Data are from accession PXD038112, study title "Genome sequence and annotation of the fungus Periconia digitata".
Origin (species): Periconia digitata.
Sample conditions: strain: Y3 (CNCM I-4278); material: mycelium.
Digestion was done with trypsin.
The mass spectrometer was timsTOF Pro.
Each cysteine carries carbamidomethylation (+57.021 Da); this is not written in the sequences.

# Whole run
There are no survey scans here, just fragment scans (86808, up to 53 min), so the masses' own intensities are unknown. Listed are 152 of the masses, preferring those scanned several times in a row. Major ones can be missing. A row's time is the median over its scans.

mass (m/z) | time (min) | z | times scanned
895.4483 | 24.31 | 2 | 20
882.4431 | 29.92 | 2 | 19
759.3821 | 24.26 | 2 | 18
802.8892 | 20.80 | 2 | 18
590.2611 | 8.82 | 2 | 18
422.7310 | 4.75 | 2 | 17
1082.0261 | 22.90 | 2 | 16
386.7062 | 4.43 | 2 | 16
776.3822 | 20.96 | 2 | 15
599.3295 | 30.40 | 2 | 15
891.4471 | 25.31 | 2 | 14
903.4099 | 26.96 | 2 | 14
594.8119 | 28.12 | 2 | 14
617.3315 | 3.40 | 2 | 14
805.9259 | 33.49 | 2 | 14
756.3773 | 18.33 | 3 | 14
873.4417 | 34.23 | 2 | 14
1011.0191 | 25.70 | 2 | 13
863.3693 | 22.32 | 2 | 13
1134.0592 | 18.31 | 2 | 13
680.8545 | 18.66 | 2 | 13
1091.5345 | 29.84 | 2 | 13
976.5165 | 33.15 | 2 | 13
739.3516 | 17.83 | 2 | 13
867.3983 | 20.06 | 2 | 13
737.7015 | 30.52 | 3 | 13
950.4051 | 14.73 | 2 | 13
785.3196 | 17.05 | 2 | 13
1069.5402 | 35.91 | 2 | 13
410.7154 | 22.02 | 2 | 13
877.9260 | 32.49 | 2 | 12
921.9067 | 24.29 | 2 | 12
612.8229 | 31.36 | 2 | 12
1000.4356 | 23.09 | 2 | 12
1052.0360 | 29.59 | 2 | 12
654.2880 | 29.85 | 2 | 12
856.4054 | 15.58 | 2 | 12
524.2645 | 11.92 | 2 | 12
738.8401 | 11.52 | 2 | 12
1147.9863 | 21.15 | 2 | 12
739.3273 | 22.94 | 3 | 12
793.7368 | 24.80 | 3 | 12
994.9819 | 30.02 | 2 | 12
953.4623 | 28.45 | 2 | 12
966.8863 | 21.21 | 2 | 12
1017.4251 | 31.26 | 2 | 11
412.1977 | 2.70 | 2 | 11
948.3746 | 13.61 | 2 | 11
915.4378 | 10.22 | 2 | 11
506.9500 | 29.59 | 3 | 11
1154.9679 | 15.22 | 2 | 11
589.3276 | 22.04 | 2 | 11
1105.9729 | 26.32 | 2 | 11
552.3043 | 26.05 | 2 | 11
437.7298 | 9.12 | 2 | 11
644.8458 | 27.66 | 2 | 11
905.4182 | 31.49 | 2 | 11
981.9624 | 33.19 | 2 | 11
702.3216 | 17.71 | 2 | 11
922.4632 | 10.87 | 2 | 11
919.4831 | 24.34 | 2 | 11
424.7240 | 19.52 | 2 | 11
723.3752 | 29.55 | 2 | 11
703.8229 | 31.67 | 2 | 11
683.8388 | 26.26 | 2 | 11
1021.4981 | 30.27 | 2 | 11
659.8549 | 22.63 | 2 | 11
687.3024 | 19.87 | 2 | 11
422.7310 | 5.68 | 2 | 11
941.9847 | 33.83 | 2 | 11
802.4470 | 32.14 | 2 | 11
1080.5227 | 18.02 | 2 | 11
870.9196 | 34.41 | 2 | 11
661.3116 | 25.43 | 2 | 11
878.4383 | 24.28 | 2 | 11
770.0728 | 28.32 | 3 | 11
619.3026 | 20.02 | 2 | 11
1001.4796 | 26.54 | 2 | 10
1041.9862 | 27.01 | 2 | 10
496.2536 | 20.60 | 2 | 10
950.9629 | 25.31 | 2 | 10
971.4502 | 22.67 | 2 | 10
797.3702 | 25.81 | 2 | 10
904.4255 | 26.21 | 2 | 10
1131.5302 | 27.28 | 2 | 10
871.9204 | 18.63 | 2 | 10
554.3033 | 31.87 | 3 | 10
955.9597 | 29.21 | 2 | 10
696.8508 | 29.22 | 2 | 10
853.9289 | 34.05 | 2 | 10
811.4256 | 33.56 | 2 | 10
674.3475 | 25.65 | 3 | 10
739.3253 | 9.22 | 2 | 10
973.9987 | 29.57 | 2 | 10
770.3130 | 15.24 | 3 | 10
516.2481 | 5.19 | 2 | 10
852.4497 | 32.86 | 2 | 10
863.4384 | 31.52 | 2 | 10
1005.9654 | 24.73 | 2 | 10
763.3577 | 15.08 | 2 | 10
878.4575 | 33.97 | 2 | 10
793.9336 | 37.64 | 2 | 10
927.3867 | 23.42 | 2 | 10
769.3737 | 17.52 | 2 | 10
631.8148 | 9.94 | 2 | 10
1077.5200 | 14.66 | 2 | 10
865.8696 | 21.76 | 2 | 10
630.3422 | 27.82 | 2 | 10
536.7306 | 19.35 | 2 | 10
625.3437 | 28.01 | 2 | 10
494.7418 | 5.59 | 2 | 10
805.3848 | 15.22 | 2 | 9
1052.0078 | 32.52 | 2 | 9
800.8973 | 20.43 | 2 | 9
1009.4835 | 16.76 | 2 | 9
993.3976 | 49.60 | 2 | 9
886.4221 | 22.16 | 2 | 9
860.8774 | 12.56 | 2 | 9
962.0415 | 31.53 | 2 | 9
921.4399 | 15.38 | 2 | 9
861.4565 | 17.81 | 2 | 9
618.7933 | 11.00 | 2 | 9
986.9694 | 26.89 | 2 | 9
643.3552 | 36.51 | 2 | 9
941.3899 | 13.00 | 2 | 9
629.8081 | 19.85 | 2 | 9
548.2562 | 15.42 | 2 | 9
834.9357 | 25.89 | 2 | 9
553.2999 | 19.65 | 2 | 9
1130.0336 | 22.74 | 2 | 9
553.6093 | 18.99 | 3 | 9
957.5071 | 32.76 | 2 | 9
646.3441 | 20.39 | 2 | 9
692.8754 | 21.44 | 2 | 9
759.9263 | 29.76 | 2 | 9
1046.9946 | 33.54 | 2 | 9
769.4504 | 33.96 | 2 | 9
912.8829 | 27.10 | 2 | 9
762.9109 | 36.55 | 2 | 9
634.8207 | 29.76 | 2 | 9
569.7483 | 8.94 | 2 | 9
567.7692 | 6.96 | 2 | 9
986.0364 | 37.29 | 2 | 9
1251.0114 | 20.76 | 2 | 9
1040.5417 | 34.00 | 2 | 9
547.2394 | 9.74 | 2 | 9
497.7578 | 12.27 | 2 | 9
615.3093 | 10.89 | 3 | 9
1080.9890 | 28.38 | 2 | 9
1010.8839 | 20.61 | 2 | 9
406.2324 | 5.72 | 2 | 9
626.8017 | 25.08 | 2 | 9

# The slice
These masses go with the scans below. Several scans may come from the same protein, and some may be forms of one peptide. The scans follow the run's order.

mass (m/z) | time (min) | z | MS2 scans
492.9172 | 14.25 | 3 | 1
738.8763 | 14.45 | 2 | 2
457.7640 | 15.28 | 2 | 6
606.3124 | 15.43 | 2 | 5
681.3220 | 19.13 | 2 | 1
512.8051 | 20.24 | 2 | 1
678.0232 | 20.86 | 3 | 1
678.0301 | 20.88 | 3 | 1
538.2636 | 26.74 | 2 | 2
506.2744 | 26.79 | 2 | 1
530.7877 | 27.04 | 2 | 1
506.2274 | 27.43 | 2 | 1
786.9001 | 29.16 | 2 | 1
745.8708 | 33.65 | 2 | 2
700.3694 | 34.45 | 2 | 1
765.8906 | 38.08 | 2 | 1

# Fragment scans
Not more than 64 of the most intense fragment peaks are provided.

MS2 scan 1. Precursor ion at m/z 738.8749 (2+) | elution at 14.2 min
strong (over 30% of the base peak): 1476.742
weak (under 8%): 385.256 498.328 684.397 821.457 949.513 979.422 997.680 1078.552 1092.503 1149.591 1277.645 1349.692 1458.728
Ranking:
1. AGAGAAEQHADIPLR [confident]
Source protein: 3-oxoacyl-[acyl-carrier-protein] reductase (PDIGIT_LOCUS13156, A0A9W4UPZ7)
Marked peaks: 1476.74 is prec+; 1149.59 is y10+; 1092.50 is b12+; 1078.55 is y9+; 979.42 is b11+; 821.46 is y7+; 949.51 is y8+; 1277.65 is y12+; 498.33 is y4+; 684.40 is y6+; 385.26 is y3+

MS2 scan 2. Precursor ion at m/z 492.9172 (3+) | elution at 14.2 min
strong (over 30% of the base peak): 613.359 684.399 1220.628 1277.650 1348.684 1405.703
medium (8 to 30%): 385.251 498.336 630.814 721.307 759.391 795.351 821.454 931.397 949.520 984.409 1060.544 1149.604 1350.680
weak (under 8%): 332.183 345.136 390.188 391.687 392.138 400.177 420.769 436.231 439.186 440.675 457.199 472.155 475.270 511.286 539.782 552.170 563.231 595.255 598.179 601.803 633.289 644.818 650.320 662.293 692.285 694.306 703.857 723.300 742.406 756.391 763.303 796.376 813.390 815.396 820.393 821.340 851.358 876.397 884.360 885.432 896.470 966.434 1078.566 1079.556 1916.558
Same neutral mass as scan 1, in a different charge state and at about the same time. The peaks in common include that scan's y3+, y4+, y6+, y7+, y8+, y9+, y10+ and y12+.
Ranking:
1. AGAGAAEQHADIPLR [confident]
Source protein: 3-oxoacyl-[acyl-carrier-protein] reductase (PDIGIT_LOCUS13156, A0A9W4UPZ7)
Marked peaks: 1277.65 is y12+; 1405.70 is y14+; 1220.63 is y11+; 684.40 is y6+; 1348.68 is y13+; 613.36 is y5+; 949.52 is y8+; 1149.60 is y10+; 821.45 is y7+; 498.34 is y4+; 385.25 is y3+; 630.81 is y12-NH3++; 1060.54 is y9-H2O+; 1078.57 is y9+; 539.78 is y9++; 475.27 is y8++; 601.80 is y11-H2O++; 400.18 is int. AAEQ

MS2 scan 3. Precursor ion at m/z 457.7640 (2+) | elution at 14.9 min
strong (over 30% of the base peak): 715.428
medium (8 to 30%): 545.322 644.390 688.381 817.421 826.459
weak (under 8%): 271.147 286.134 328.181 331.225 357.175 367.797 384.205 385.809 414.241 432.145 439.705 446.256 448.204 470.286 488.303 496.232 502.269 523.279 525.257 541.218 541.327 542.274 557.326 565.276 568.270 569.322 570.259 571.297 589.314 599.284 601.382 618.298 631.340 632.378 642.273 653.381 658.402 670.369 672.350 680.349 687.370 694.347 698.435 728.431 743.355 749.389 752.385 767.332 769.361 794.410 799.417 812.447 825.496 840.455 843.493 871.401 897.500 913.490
Ranking:
1. AQAVVDAIK [probable]
Source protein: 3-oxoacyl-[acyl-carrier-protein] reductase (PDIGIT_LOCUS13156, A0A9W4UPZ7)
Marked peaks: 715.43 is y7+; 644.39 is y6+; 826.46 is y8-NH3+; 545.32 is y5+; 446.26 is y4+; 286.13 is int. VDA

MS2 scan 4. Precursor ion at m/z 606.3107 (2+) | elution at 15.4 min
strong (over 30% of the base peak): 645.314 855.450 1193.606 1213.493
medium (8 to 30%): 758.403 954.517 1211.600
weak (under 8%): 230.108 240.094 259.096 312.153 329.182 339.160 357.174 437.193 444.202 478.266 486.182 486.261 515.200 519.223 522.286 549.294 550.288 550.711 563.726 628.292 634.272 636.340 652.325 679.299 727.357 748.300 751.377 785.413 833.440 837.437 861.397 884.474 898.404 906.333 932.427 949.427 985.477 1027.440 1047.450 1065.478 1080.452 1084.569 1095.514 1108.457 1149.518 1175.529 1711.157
Ranking:
1. QEVPLPSQEGK [probable]
Source protein: NADH:ubiquinone oxidoreductase-like 20kDa subunit domain-containing protein (PDIGIT_LOCUS11695, A0A9W4UM94)
Marked peaks: 855.45 is y8+; 645.31 is y6+; 954.52 is y9+; 758.40 is y7+; 357.17 is b3+; 339.16 is b3-H2O+; 549.29 is b5-H2O+; 837.44 is y8-H2O+; 329.18 is a3+; 550.29 is b5-NH3+; 240.09 is b2-H2O+; 444.20 is y4-NH3+; 652.33 is int. PLPSQE; 628.29 is y6-NH3+

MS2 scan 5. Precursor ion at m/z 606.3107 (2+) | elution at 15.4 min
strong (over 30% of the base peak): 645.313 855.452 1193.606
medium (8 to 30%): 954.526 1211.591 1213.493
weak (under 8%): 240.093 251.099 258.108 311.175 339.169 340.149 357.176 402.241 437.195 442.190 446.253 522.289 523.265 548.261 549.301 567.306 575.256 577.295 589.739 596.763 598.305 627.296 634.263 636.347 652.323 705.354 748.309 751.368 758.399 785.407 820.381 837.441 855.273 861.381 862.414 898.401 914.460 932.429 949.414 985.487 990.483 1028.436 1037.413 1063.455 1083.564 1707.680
The same precursor as scan 4 and at about the same time. Shared peaks include that scan's b3+, y6+, y7+, y8+ and y9+.
Ranking:
1. QEVPLPSQEGK [confident]
Source protein: NADH:ubiquinone oxidoreductase-like 20kDa subunit domain-containing protein (PDIGIT_LOCUS11695, A0A9W4UM94)
Marked peaks: 855.45 is y8+; 645.31 is y6+; 954.53 is y9+; 758.40 is y7+; 339.17 is b3-H2O+; 549.30 is b5-H2O+; 357.18 is b3+; 442.19 is int. PSQE; 258.11 is b2+; 652.32 is int. PLPSQE; 437.20 is b4-NH3+; 340.15 is b3-NH3+; 837.44 is y8-H2O+; 627.30 is y6-H2O+; 548.26 is y5+; 990.48 is b9-H2O+; 862.41 is b8-NH3+; 567.31 is b5+; 240.09 is b2-H2O+; 1083.56 is y10+

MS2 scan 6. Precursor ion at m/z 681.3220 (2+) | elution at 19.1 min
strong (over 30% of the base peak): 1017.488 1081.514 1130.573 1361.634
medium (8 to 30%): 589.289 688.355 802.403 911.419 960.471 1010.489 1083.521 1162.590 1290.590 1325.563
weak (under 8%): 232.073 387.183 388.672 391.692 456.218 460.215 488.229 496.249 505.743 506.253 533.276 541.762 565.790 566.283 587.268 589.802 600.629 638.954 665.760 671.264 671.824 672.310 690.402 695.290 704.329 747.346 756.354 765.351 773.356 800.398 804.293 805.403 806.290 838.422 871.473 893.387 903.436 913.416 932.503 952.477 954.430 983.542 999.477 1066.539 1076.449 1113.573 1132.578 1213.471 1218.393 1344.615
Ranking:
1. ACIGGTNVGEDIR [confident]
Source protein: RNA helicase (PDIGIT_LOCUS2463, A0A9W4U6V0)
Marked peaks: 1361.63 is prec+; 1017.49 is y10+; 1130.57 is y11+; 589.29 is y5+; 960.47 is y9+; 802.40 is y7+; 1290.59 is y12+; 688.36 is y6+; 903.44 is y8+; 672.31 is prec-H2O++; 773.36 is b8+; 999.48 is y10-H2O+; 232.07 is b2+; 565.79 is y11++

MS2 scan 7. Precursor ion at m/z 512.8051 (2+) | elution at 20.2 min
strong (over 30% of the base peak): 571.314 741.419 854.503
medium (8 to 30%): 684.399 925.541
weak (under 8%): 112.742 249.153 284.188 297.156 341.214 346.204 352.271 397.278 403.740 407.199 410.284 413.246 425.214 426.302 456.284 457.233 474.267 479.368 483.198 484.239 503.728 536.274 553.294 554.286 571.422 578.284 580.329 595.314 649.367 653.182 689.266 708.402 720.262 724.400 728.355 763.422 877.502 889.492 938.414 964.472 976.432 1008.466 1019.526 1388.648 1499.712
Ranking:
1. VALGIPQAQK [confident]
Source protein: 3-oxoacyl-[acyl-carrier-protein] reductase (PDIGIT_LOCUS13156, A0A9W4UPZ7)
Marked peaks: 571.31 is y5+; 854.50 is y8+; 741.42 is y7+; 925.54 is y9+; 684.40 is y6+; 341.21 is b4+; 346.20 is y3+; 425.21 is int. PQAQ; 554.29 is y5-NH3+; 297.16 is int. PQA; 474.27 is y4+; 724.40 is y7-NH3+; 457.23 is y4-NH3+

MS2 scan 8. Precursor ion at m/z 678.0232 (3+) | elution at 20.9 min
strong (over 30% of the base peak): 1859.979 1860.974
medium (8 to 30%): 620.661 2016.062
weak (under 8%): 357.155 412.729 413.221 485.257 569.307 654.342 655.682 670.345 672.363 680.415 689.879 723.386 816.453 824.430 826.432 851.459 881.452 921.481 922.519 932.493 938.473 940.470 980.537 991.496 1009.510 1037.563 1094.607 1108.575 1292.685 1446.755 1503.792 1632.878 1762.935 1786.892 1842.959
Ranking:
1. ATPMQKPGLVAGGPGTPPPMK [probable]
Source protein: NADH:ubiquinone oxidoreductase-like 20kDa subunit domain-containing protein (PDIGIT_LOCUS11695, A0A9W4UM94)
Marked peaks: 1859.98 is y19+; 620.66 is y19+++; 824.43 is y8+; 938.47 is y10+; 569.31 is y5+; 1842.96 is y19-NH3+; 1762.94 is y18+; 1009.51 is y11+; 881.45 is y9+; 1094.61 is b11+; 723.39 is b16-H2O++; 921.48 is y19-H2O++; 816.45 is y17++; 357.16 is int. PMQ; 991.50 is y11-H2O+; 1108.58 is y12+

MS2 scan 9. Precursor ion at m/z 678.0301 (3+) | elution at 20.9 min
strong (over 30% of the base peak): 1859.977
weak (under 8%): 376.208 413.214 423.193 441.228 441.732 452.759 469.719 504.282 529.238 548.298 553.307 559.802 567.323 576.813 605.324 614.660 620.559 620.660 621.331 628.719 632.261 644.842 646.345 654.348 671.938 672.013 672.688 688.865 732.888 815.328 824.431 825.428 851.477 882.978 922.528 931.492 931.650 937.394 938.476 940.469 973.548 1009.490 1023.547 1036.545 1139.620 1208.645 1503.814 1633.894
The same precursor as scan 8 and at about the same time. Recurring here: that scan's y8+, y10+, y11+, y19+ and y19+++.
Ranking:
1. ATPMQKPGLVAGGPGTPPPMK [likely]
Source protein: NADH:ubiquinone oxidoreductase-like 20kDa subunit domain-containing protein (PDIGIT_LOCUS11695, A0A9W4UM94), if the peptide is right
Marked peaks: 1859.98 is y19+; 1009.49 is y11+; 1503.81 is y16+; 620.66 is y19+++; 672.01 is prec-H2O+++; 1023.55 is b10+; 938.48 is y10+; 654.35 is y20+++; 1208.65 is b13+; 824.43 is y8+; 529.24 is b5+; 644.84 is b14-NH3++; 441.23 is y9++

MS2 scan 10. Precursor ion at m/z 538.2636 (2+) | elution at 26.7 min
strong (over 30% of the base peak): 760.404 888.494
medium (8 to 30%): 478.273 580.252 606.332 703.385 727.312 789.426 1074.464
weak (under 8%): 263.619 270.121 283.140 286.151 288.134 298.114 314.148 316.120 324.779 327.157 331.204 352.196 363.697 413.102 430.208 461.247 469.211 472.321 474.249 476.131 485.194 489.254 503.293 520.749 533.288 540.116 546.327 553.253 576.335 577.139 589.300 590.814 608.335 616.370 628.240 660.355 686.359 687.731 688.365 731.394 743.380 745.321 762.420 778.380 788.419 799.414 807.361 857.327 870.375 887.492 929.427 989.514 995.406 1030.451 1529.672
Ranking:
1. EWGPQFGVR [confident]
Source protein: 3-oxoacyl-[acyl-carrier-protein] reductase (PDIGIT_LOCUS13156, A0A9W4UPZ7)
Marked peaks: 760.40 is y7+; 703.39 is y6+; 606.33 is y5+; 478.27 is y4+; 727.31 is b6-H2O+; 580.25 is b5-H2O+; 352.20 is y6++; 743.38 is y7-NH3+; 589.30 is y5-NH3+; 331.20 is y3+; 298.11 is b2-H2O+; 686.36 is y6-NH3+; 430.21 is int. GPQF; 283.14 is int. GPQ; 461.25 is y4-NH3+; 288.13 is a2+; 745.32 is b6+

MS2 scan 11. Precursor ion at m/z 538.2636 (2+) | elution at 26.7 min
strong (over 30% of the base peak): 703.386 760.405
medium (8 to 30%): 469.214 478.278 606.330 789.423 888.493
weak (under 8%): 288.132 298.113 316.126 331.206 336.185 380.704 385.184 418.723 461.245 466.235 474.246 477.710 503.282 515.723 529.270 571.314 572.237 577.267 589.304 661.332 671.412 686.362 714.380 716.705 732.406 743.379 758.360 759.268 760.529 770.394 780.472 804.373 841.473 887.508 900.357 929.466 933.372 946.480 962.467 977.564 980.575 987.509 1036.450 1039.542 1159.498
Same precursor as scan 10 and at about the same time. Recurring here: scan 10's y3+, y4+, y5+, y6+ and y7+.
Ranking:
1. EWGPQFGVR [confident]
Source protein: 3-oxoacyl-[acyl-carrier-protein] reductase (PDIGIT_LOCUS13156, A0A9W4UPZ7)
Marked peaks: 760.41 is y7+; 703.39 is y6+; 606.33 is y5+; 478.28 is y4+; 469.21 is int. WGPQ; 589.30 is y5-NH3+; 743.38 is y7-NH3+; 331.21 is y3+; 298.11 is b2-H2O+; 316.13 is b2+; 529.27 is int. PQFGV; 288.13 is a2+; 946.48 is y8+; 461.25 is y4-NH3+; 380.70 is y7++; 686.36 is y6-NH3+

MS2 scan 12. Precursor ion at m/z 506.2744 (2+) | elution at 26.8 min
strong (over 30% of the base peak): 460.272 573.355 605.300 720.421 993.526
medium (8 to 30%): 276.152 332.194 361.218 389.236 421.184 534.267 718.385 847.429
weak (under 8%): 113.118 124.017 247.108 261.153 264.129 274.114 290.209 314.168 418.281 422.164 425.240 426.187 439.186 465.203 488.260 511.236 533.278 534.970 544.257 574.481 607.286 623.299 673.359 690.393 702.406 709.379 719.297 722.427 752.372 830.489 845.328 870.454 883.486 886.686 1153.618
Ranking:
1. QYFIAIEK [confident]
Source protein: RNA helicase (PDIGIT_LOCUS2463, A0A9W4U6V0)
Marked peaks: 720.42 is y6+; 460.27 is y4+; 605.30 is b5-H2O+; 573.36 is y5+; 421.18 is b3-H2O+; 718.39 is b6-H2O+; 847.43 is b7-H2O+; 276.15 is y2+; 389.24 is y3+; 534.27 is b4-H2O+; 332.19 is int. FIA; 264.13 is a2+; 274.11 is b2-H2O+; 883.49 is y7+; 702.41 is y6-H2O+; 314.17 is int. AIE; 422.16 is b3-NH3+

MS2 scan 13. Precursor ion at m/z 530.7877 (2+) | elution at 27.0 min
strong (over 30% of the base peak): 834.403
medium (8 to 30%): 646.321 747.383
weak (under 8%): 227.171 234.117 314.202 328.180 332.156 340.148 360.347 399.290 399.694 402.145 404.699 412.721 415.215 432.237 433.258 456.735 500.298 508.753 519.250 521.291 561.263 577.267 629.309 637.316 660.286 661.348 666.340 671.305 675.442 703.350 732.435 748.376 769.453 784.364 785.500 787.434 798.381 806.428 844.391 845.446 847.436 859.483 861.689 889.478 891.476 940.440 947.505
Ranking:
1. LISTDVWAR [probable]
Source protein: RNA helicase (PDIGIT_LOCUS2463, A0A9W4U6V0)
Marked peaks: 834.40 is y7+; 646.32 is y5+; 747.38 is y6+; 947.51 is y8+; 432.24 is y3+; 314.20 is b3+; 629.31 is y5-NH3+; 227.17 is b2+; 415.22 is y3-NH3+

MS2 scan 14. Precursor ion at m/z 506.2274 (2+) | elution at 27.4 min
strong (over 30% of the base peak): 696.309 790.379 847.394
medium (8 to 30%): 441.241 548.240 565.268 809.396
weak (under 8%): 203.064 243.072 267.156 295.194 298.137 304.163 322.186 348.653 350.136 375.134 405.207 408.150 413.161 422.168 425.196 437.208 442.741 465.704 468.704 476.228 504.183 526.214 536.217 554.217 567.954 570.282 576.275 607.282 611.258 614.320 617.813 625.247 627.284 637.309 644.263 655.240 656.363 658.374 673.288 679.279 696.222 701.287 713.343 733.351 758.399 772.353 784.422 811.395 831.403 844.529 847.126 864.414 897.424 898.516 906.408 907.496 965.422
Ranking:
1. DSIMQDFR [confident]
Source protein: RNA helicase (PDIGIT_LOCUS2463, A0A9W4U6V0)
Marked peaks: 696.31 is y5+; 565.27 is y4+; 809.40 is y6+; 548.24 is y4-NH3+; 298.14 is b3-H2O+; 437.21 is y3+; 679.28 is y5-NH3+; 322.19 is y2+; 375.13 is int. MQD; 348.65 is y5++; 203.06 is b2+; 405.21 is y6++

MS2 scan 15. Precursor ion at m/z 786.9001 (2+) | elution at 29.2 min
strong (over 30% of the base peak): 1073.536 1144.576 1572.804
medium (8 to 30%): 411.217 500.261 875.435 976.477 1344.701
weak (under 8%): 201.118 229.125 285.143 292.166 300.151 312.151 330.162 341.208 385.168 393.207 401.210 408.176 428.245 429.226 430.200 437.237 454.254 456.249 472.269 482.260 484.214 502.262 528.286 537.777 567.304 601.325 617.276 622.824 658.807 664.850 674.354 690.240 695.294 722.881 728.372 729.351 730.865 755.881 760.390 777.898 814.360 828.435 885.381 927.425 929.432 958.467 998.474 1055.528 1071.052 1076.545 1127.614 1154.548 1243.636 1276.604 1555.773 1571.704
Ranking:
1. EVTVAPTFEAMHLK [confident]
Source protein: RNA helicase (PDIGIT_LOCUS2463, A0A9W4U6V0)
Marked peaks: 1073.54 is y9+; 1144.58 is y10+; 1344.70 is y12+; 411.22 is b4-H2O+; 875.44 is y7+; 500.26 is b5+; 976.48 is y8+; 429.23 is b4+; 330.16 is b3+; 528.29 is y4+; 1243.64 is y11+; 482.26 is b5-H2O+; 312.15 is b3-H2O+; 777.90 is prec-H2O++; 728.37 is y6+; 958.47 is y8-H2O+; 1055.53 is y9-H2O+; 472.27 is a5+; 201.12 is a2+

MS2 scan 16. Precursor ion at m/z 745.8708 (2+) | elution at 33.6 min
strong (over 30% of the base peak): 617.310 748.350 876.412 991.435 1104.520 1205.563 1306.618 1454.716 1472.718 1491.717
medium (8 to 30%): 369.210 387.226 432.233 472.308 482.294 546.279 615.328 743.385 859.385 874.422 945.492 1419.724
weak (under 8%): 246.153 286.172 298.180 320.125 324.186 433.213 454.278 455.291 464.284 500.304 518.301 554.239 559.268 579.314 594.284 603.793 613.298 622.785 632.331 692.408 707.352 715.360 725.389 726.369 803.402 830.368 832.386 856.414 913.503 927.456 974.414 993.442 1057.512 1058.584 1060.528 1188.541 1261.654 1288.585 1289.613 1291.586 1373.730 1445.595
Ranking:
1. ALTTLDQMANWAR [confident]
Source protein: NADH:ubiquinone oxidoreductase-like 20kDa subunit domain-containing protein (PDIGIT_LOCUS11695, A0A9W4UM94)
Marked peaks: 991.44 is y8+; 1306.62 is y11+; 748.35 is y6+; 1104.52 is y9+; 617.31 is y5+; 876.41 is y7+; 1205.56 is y10+; 546.28 is y4+; 482.29 is b5-H2O+; 369.21 is b4-H2O+; 1419.72 is y12+; 432.23 is y3+; 387.23 is b4+; 743.39 is b7+; 874.42 is b8+; 859.39 is y7-NH3+; 615.33 is b6+; 472.31 is a5+; 500.30 is b5+; 1288.59 is y11-H2O+; 974.41 is y8-NH3+; 856.41 is b8-H2O+; 726.37 is b7-NH3+; 246.15 is y2+; 927.46 is b9-H2O+; 1188.54 is y10-NH3+; 286.17 is b3+; 594.28 is y10-H2O++; 725.39 is b7-H2O+

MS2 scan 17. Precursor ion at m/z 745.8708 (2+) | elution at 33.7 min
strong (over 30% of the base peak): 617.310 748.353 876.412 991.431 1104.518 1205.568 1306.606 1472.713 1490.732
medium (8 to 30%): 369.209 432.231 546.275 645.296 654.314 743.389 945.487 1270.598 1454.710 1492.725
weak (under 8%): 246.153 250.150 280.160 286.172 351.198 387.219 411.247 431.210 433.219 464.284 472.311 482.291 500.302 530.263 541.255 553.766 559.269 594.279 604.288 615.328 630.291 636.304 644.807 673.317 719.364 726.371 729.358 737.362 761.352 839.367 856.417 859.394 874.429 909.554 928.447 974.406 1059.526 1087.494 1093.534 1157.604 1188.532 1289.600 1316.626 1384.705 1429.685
Same precursor as scan 16 and at about the same time. Recurring here: scan 16's y4+, y5+, y6+, y7+, y8+, y9+, y10+ and y11+.
Ranking:
1. ALTTLDQMANWAR [confident]
Source protein: NADH:ubiquinone oxidoreductase-like 20kDa subunit domain-containing protein (PDIGIT_LOCUS11695, A0A9W4UM94)
Marked peaks: 991.43 is y8+; 1306.61 is y11+; 748.35 is y6+; 1490.73 is prec+; 617.31 is y5+; 1104.52 is y9+; 876.41 is y7+; 1205.57 is y10+; 546.28 is y4+; 369.21 is b4-H2O+; 432.23 is y3+; 645.30 is y11-NH3++; 743.39 is b7+; 737.36 is prec-NH3++; 615.33 is b6+; 874.43 is b8+; 856.42 is b8-H2O+; 500.30 is b5+; 1059.53 is b10+; 859.39 is y7-NH3+; 472.31 is a5+; 482.29 is b5-H2O+; 1087.49 is y9-NH3+; 387.22 is b4+; 644.81 is y11-H2O++; 726.37 is b7-NH3+; 974.41 is y8-NH3+; 286.17 is b3+; 431.21 is int. TTLD; 594.28 is y10-H2O++; 928.45 is b9-NH3+; 1289.60 is y11-NH3+; 246.15 is y2+; 1188.53 is y10-NH3+; 1316.63 is b12+

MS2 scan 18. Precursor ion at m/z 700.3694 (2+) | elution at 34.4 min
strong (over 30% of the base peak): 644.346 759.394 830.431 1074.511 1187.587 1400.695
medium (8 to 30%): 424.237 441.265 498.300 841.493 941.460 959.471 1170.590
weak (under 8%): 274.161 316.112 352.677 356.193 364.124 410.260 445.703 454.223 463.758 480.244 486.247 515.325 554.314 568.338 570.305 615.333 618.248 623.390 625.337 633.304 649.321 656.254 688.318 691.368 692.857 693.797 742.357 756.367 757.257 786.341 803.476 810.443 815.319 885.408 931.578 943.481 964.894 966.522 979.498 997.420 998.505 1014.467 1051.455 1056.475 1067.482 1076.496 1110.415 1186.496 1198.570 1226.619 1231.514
Ranking:
1. LVLDEADELLNR [confident]
Source protein: RNA helicase (PDIGIT_LOCUS2463, A0A9W4U6V0)
Marked peaks: 1187.59 is y10+; 1074.51 is y9+; 759.39 is y6+; 830.43 is y7+; 959.47 is y8+; 441.27 is b4+; 941.46 is y8-H2O+; 498.30 is y4-NH3+; 756.37 is b7+; 570.31 is b5+; 691.37 is prec-H2O++; 998.51 is b9+; 515.33 is y4+; 316.11 is int. DEA; 480.24 is y8++; 742.36 is y6-NH3+; 885.41 is b8+; 1056.48 is y9-H2O+

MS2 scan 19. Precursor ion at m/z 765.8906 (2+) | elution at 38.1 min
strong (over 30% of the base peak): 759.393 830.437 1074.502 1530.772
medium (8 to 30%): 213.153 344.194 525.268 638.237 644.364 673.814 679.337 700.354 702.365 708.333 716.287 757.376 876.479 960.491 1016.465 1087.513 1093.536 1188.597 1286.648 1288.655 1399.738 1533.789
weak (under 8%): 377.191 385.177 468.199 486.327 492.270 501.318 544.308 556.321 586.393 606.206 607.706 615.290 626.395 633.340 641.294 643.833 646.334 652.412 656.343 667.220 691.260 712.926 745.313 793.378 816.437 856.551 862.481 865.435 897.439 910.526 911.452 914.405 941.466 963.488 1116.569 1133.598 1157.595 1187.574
Against scan 18, this peptide measures about 131.04 Da heavier. Shared peaks include scan 18's y6+, y7+, y9+ and y10+. Shifted by that mass: scan 18's b8+ to 1016.47 (b9+ here).
Ranking:
1. MLVLDEADELLNR [confident]
Source protein: RNA helicase (PDIGIT_LOCUS2463, A0A9W4U6V0)
Marked peaks: 1530.77 is prec+; 1074.50 is y9+; 759.39 is y6+; 830.44 is y7+; 344.19 is b3+; 1286.65 is y11+; 1399.74 is y12+; 644.36 is y5+; 1016.47 is b9+; 757.38 is prec-NH3++; 1187.57 is y10+; 941.47 is y8-H2O+; 643.83 is y11++

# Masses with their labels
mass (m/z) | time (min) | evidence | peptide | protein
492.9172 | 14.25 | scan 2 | AGAGAAEQHADIPLR | 3-oxoacyl-[acyl-carrier-protein] reductase (A0A9W4UPZ7)
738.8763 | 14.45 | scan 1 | AGAGAAEQHADIPLR | 3-oxoacyl-[acyl-carrier-protein] reductase (A0A9W4UPZ7)
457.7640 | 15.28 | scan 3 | AQAVVDAIK | 3-oxoacyl-[acyl-carrier-protein] reductase (A0A9W4UPZ7)
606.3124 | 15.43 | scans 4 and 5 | QEVPLPSQEGK | NADH:ubiquinone oxidoreductase-like 20kDa subunit domain-containing protein (A0A9W4UM94)
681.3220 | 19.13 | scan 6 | ACIGGTNVGEDIR | RNA helicase (A0A9W4U6V0)
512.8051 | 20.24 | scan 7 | VALGIPQAQK | 3-oxoacyl-[acyl-carrier-protein] reductase (A0A9W4UPZ7)
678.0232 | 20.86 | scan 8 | ATPMQKPGLVAGGPGTPPPMK | NADH:ubiquinone oxidoreductase-like 20kDa subunit domain-containing protein (A0A9W4UM94)
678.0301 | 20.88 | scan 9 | ATPMQKPGLVAGGPGTPPPMK (uncertain) | NADH:ubiquinone oxidoreductase-like 20kDa subunit domain-containing protein (A0A9W4UM94), if the peptide is right
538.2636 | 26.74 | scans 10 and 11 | EWGPQFGVR | 3-oxoacyl-[acyl-carrier-protein] reductase (A0A9W4UPZ7)
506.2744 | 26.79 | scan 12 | QYFIAIEK | RNA helicase (A0A9W4U6V0)
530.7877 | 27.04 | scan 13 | LISTDVWAR | RNA helicase (A0A9W4U6V0)
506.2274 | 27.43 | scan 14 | DSIMQDFR | RNA helicase (A0A9W4U6V0)
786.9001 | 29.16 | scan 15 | EVTVAPTFEAMHLK | RNA helicase (A0A9W4U6V0)
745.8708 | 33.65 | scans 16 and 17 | ALTTLDQMANWAR | NADH:ubiquinone oxidoreductase-like 20kDa subunit domain-containing protein (A0A9W4UM94)
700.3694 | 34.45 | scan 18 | LVLDEADELLNR | RNA helicase (A0A9W4U6V0)
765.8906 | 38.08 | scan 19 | MLVLDEADELLNR | RNA helicase (A0A9W4U6V0)

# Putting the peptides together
- Scans 1, 2, 3, 7, 10 and 11: 4 peptides of 3-oxoacyl-[acyl-carrier-protein] reductase (PDIGIT_LOCUS13156, A0A9W4UPZ7). These scans cover residues 59-67, 191-199 and 230-254 of its 290 residues.
- Scans 4, 5, 8, 16 and 17: 3 peptides of NADH:ubiquinone oxidoreductase-like 20kDa subunit domain-containing protein (PDIGIT_LOCUS11695, A0A9W4UM94). These scans cover residues 88-108, 112-122 and 129-141 of its 279 residues. Scan 9 may belong here too.
- Scans 6, 12, 13, 14, 15, 18 and 19: 7 peptides of RNA helicase (PDIGIT_LOCUS2463, A0A9W4U6V0). These scans cover residues 20-33, 126-138, 170-182, 240-247, 304-311 and 318-326 of its 399 residues.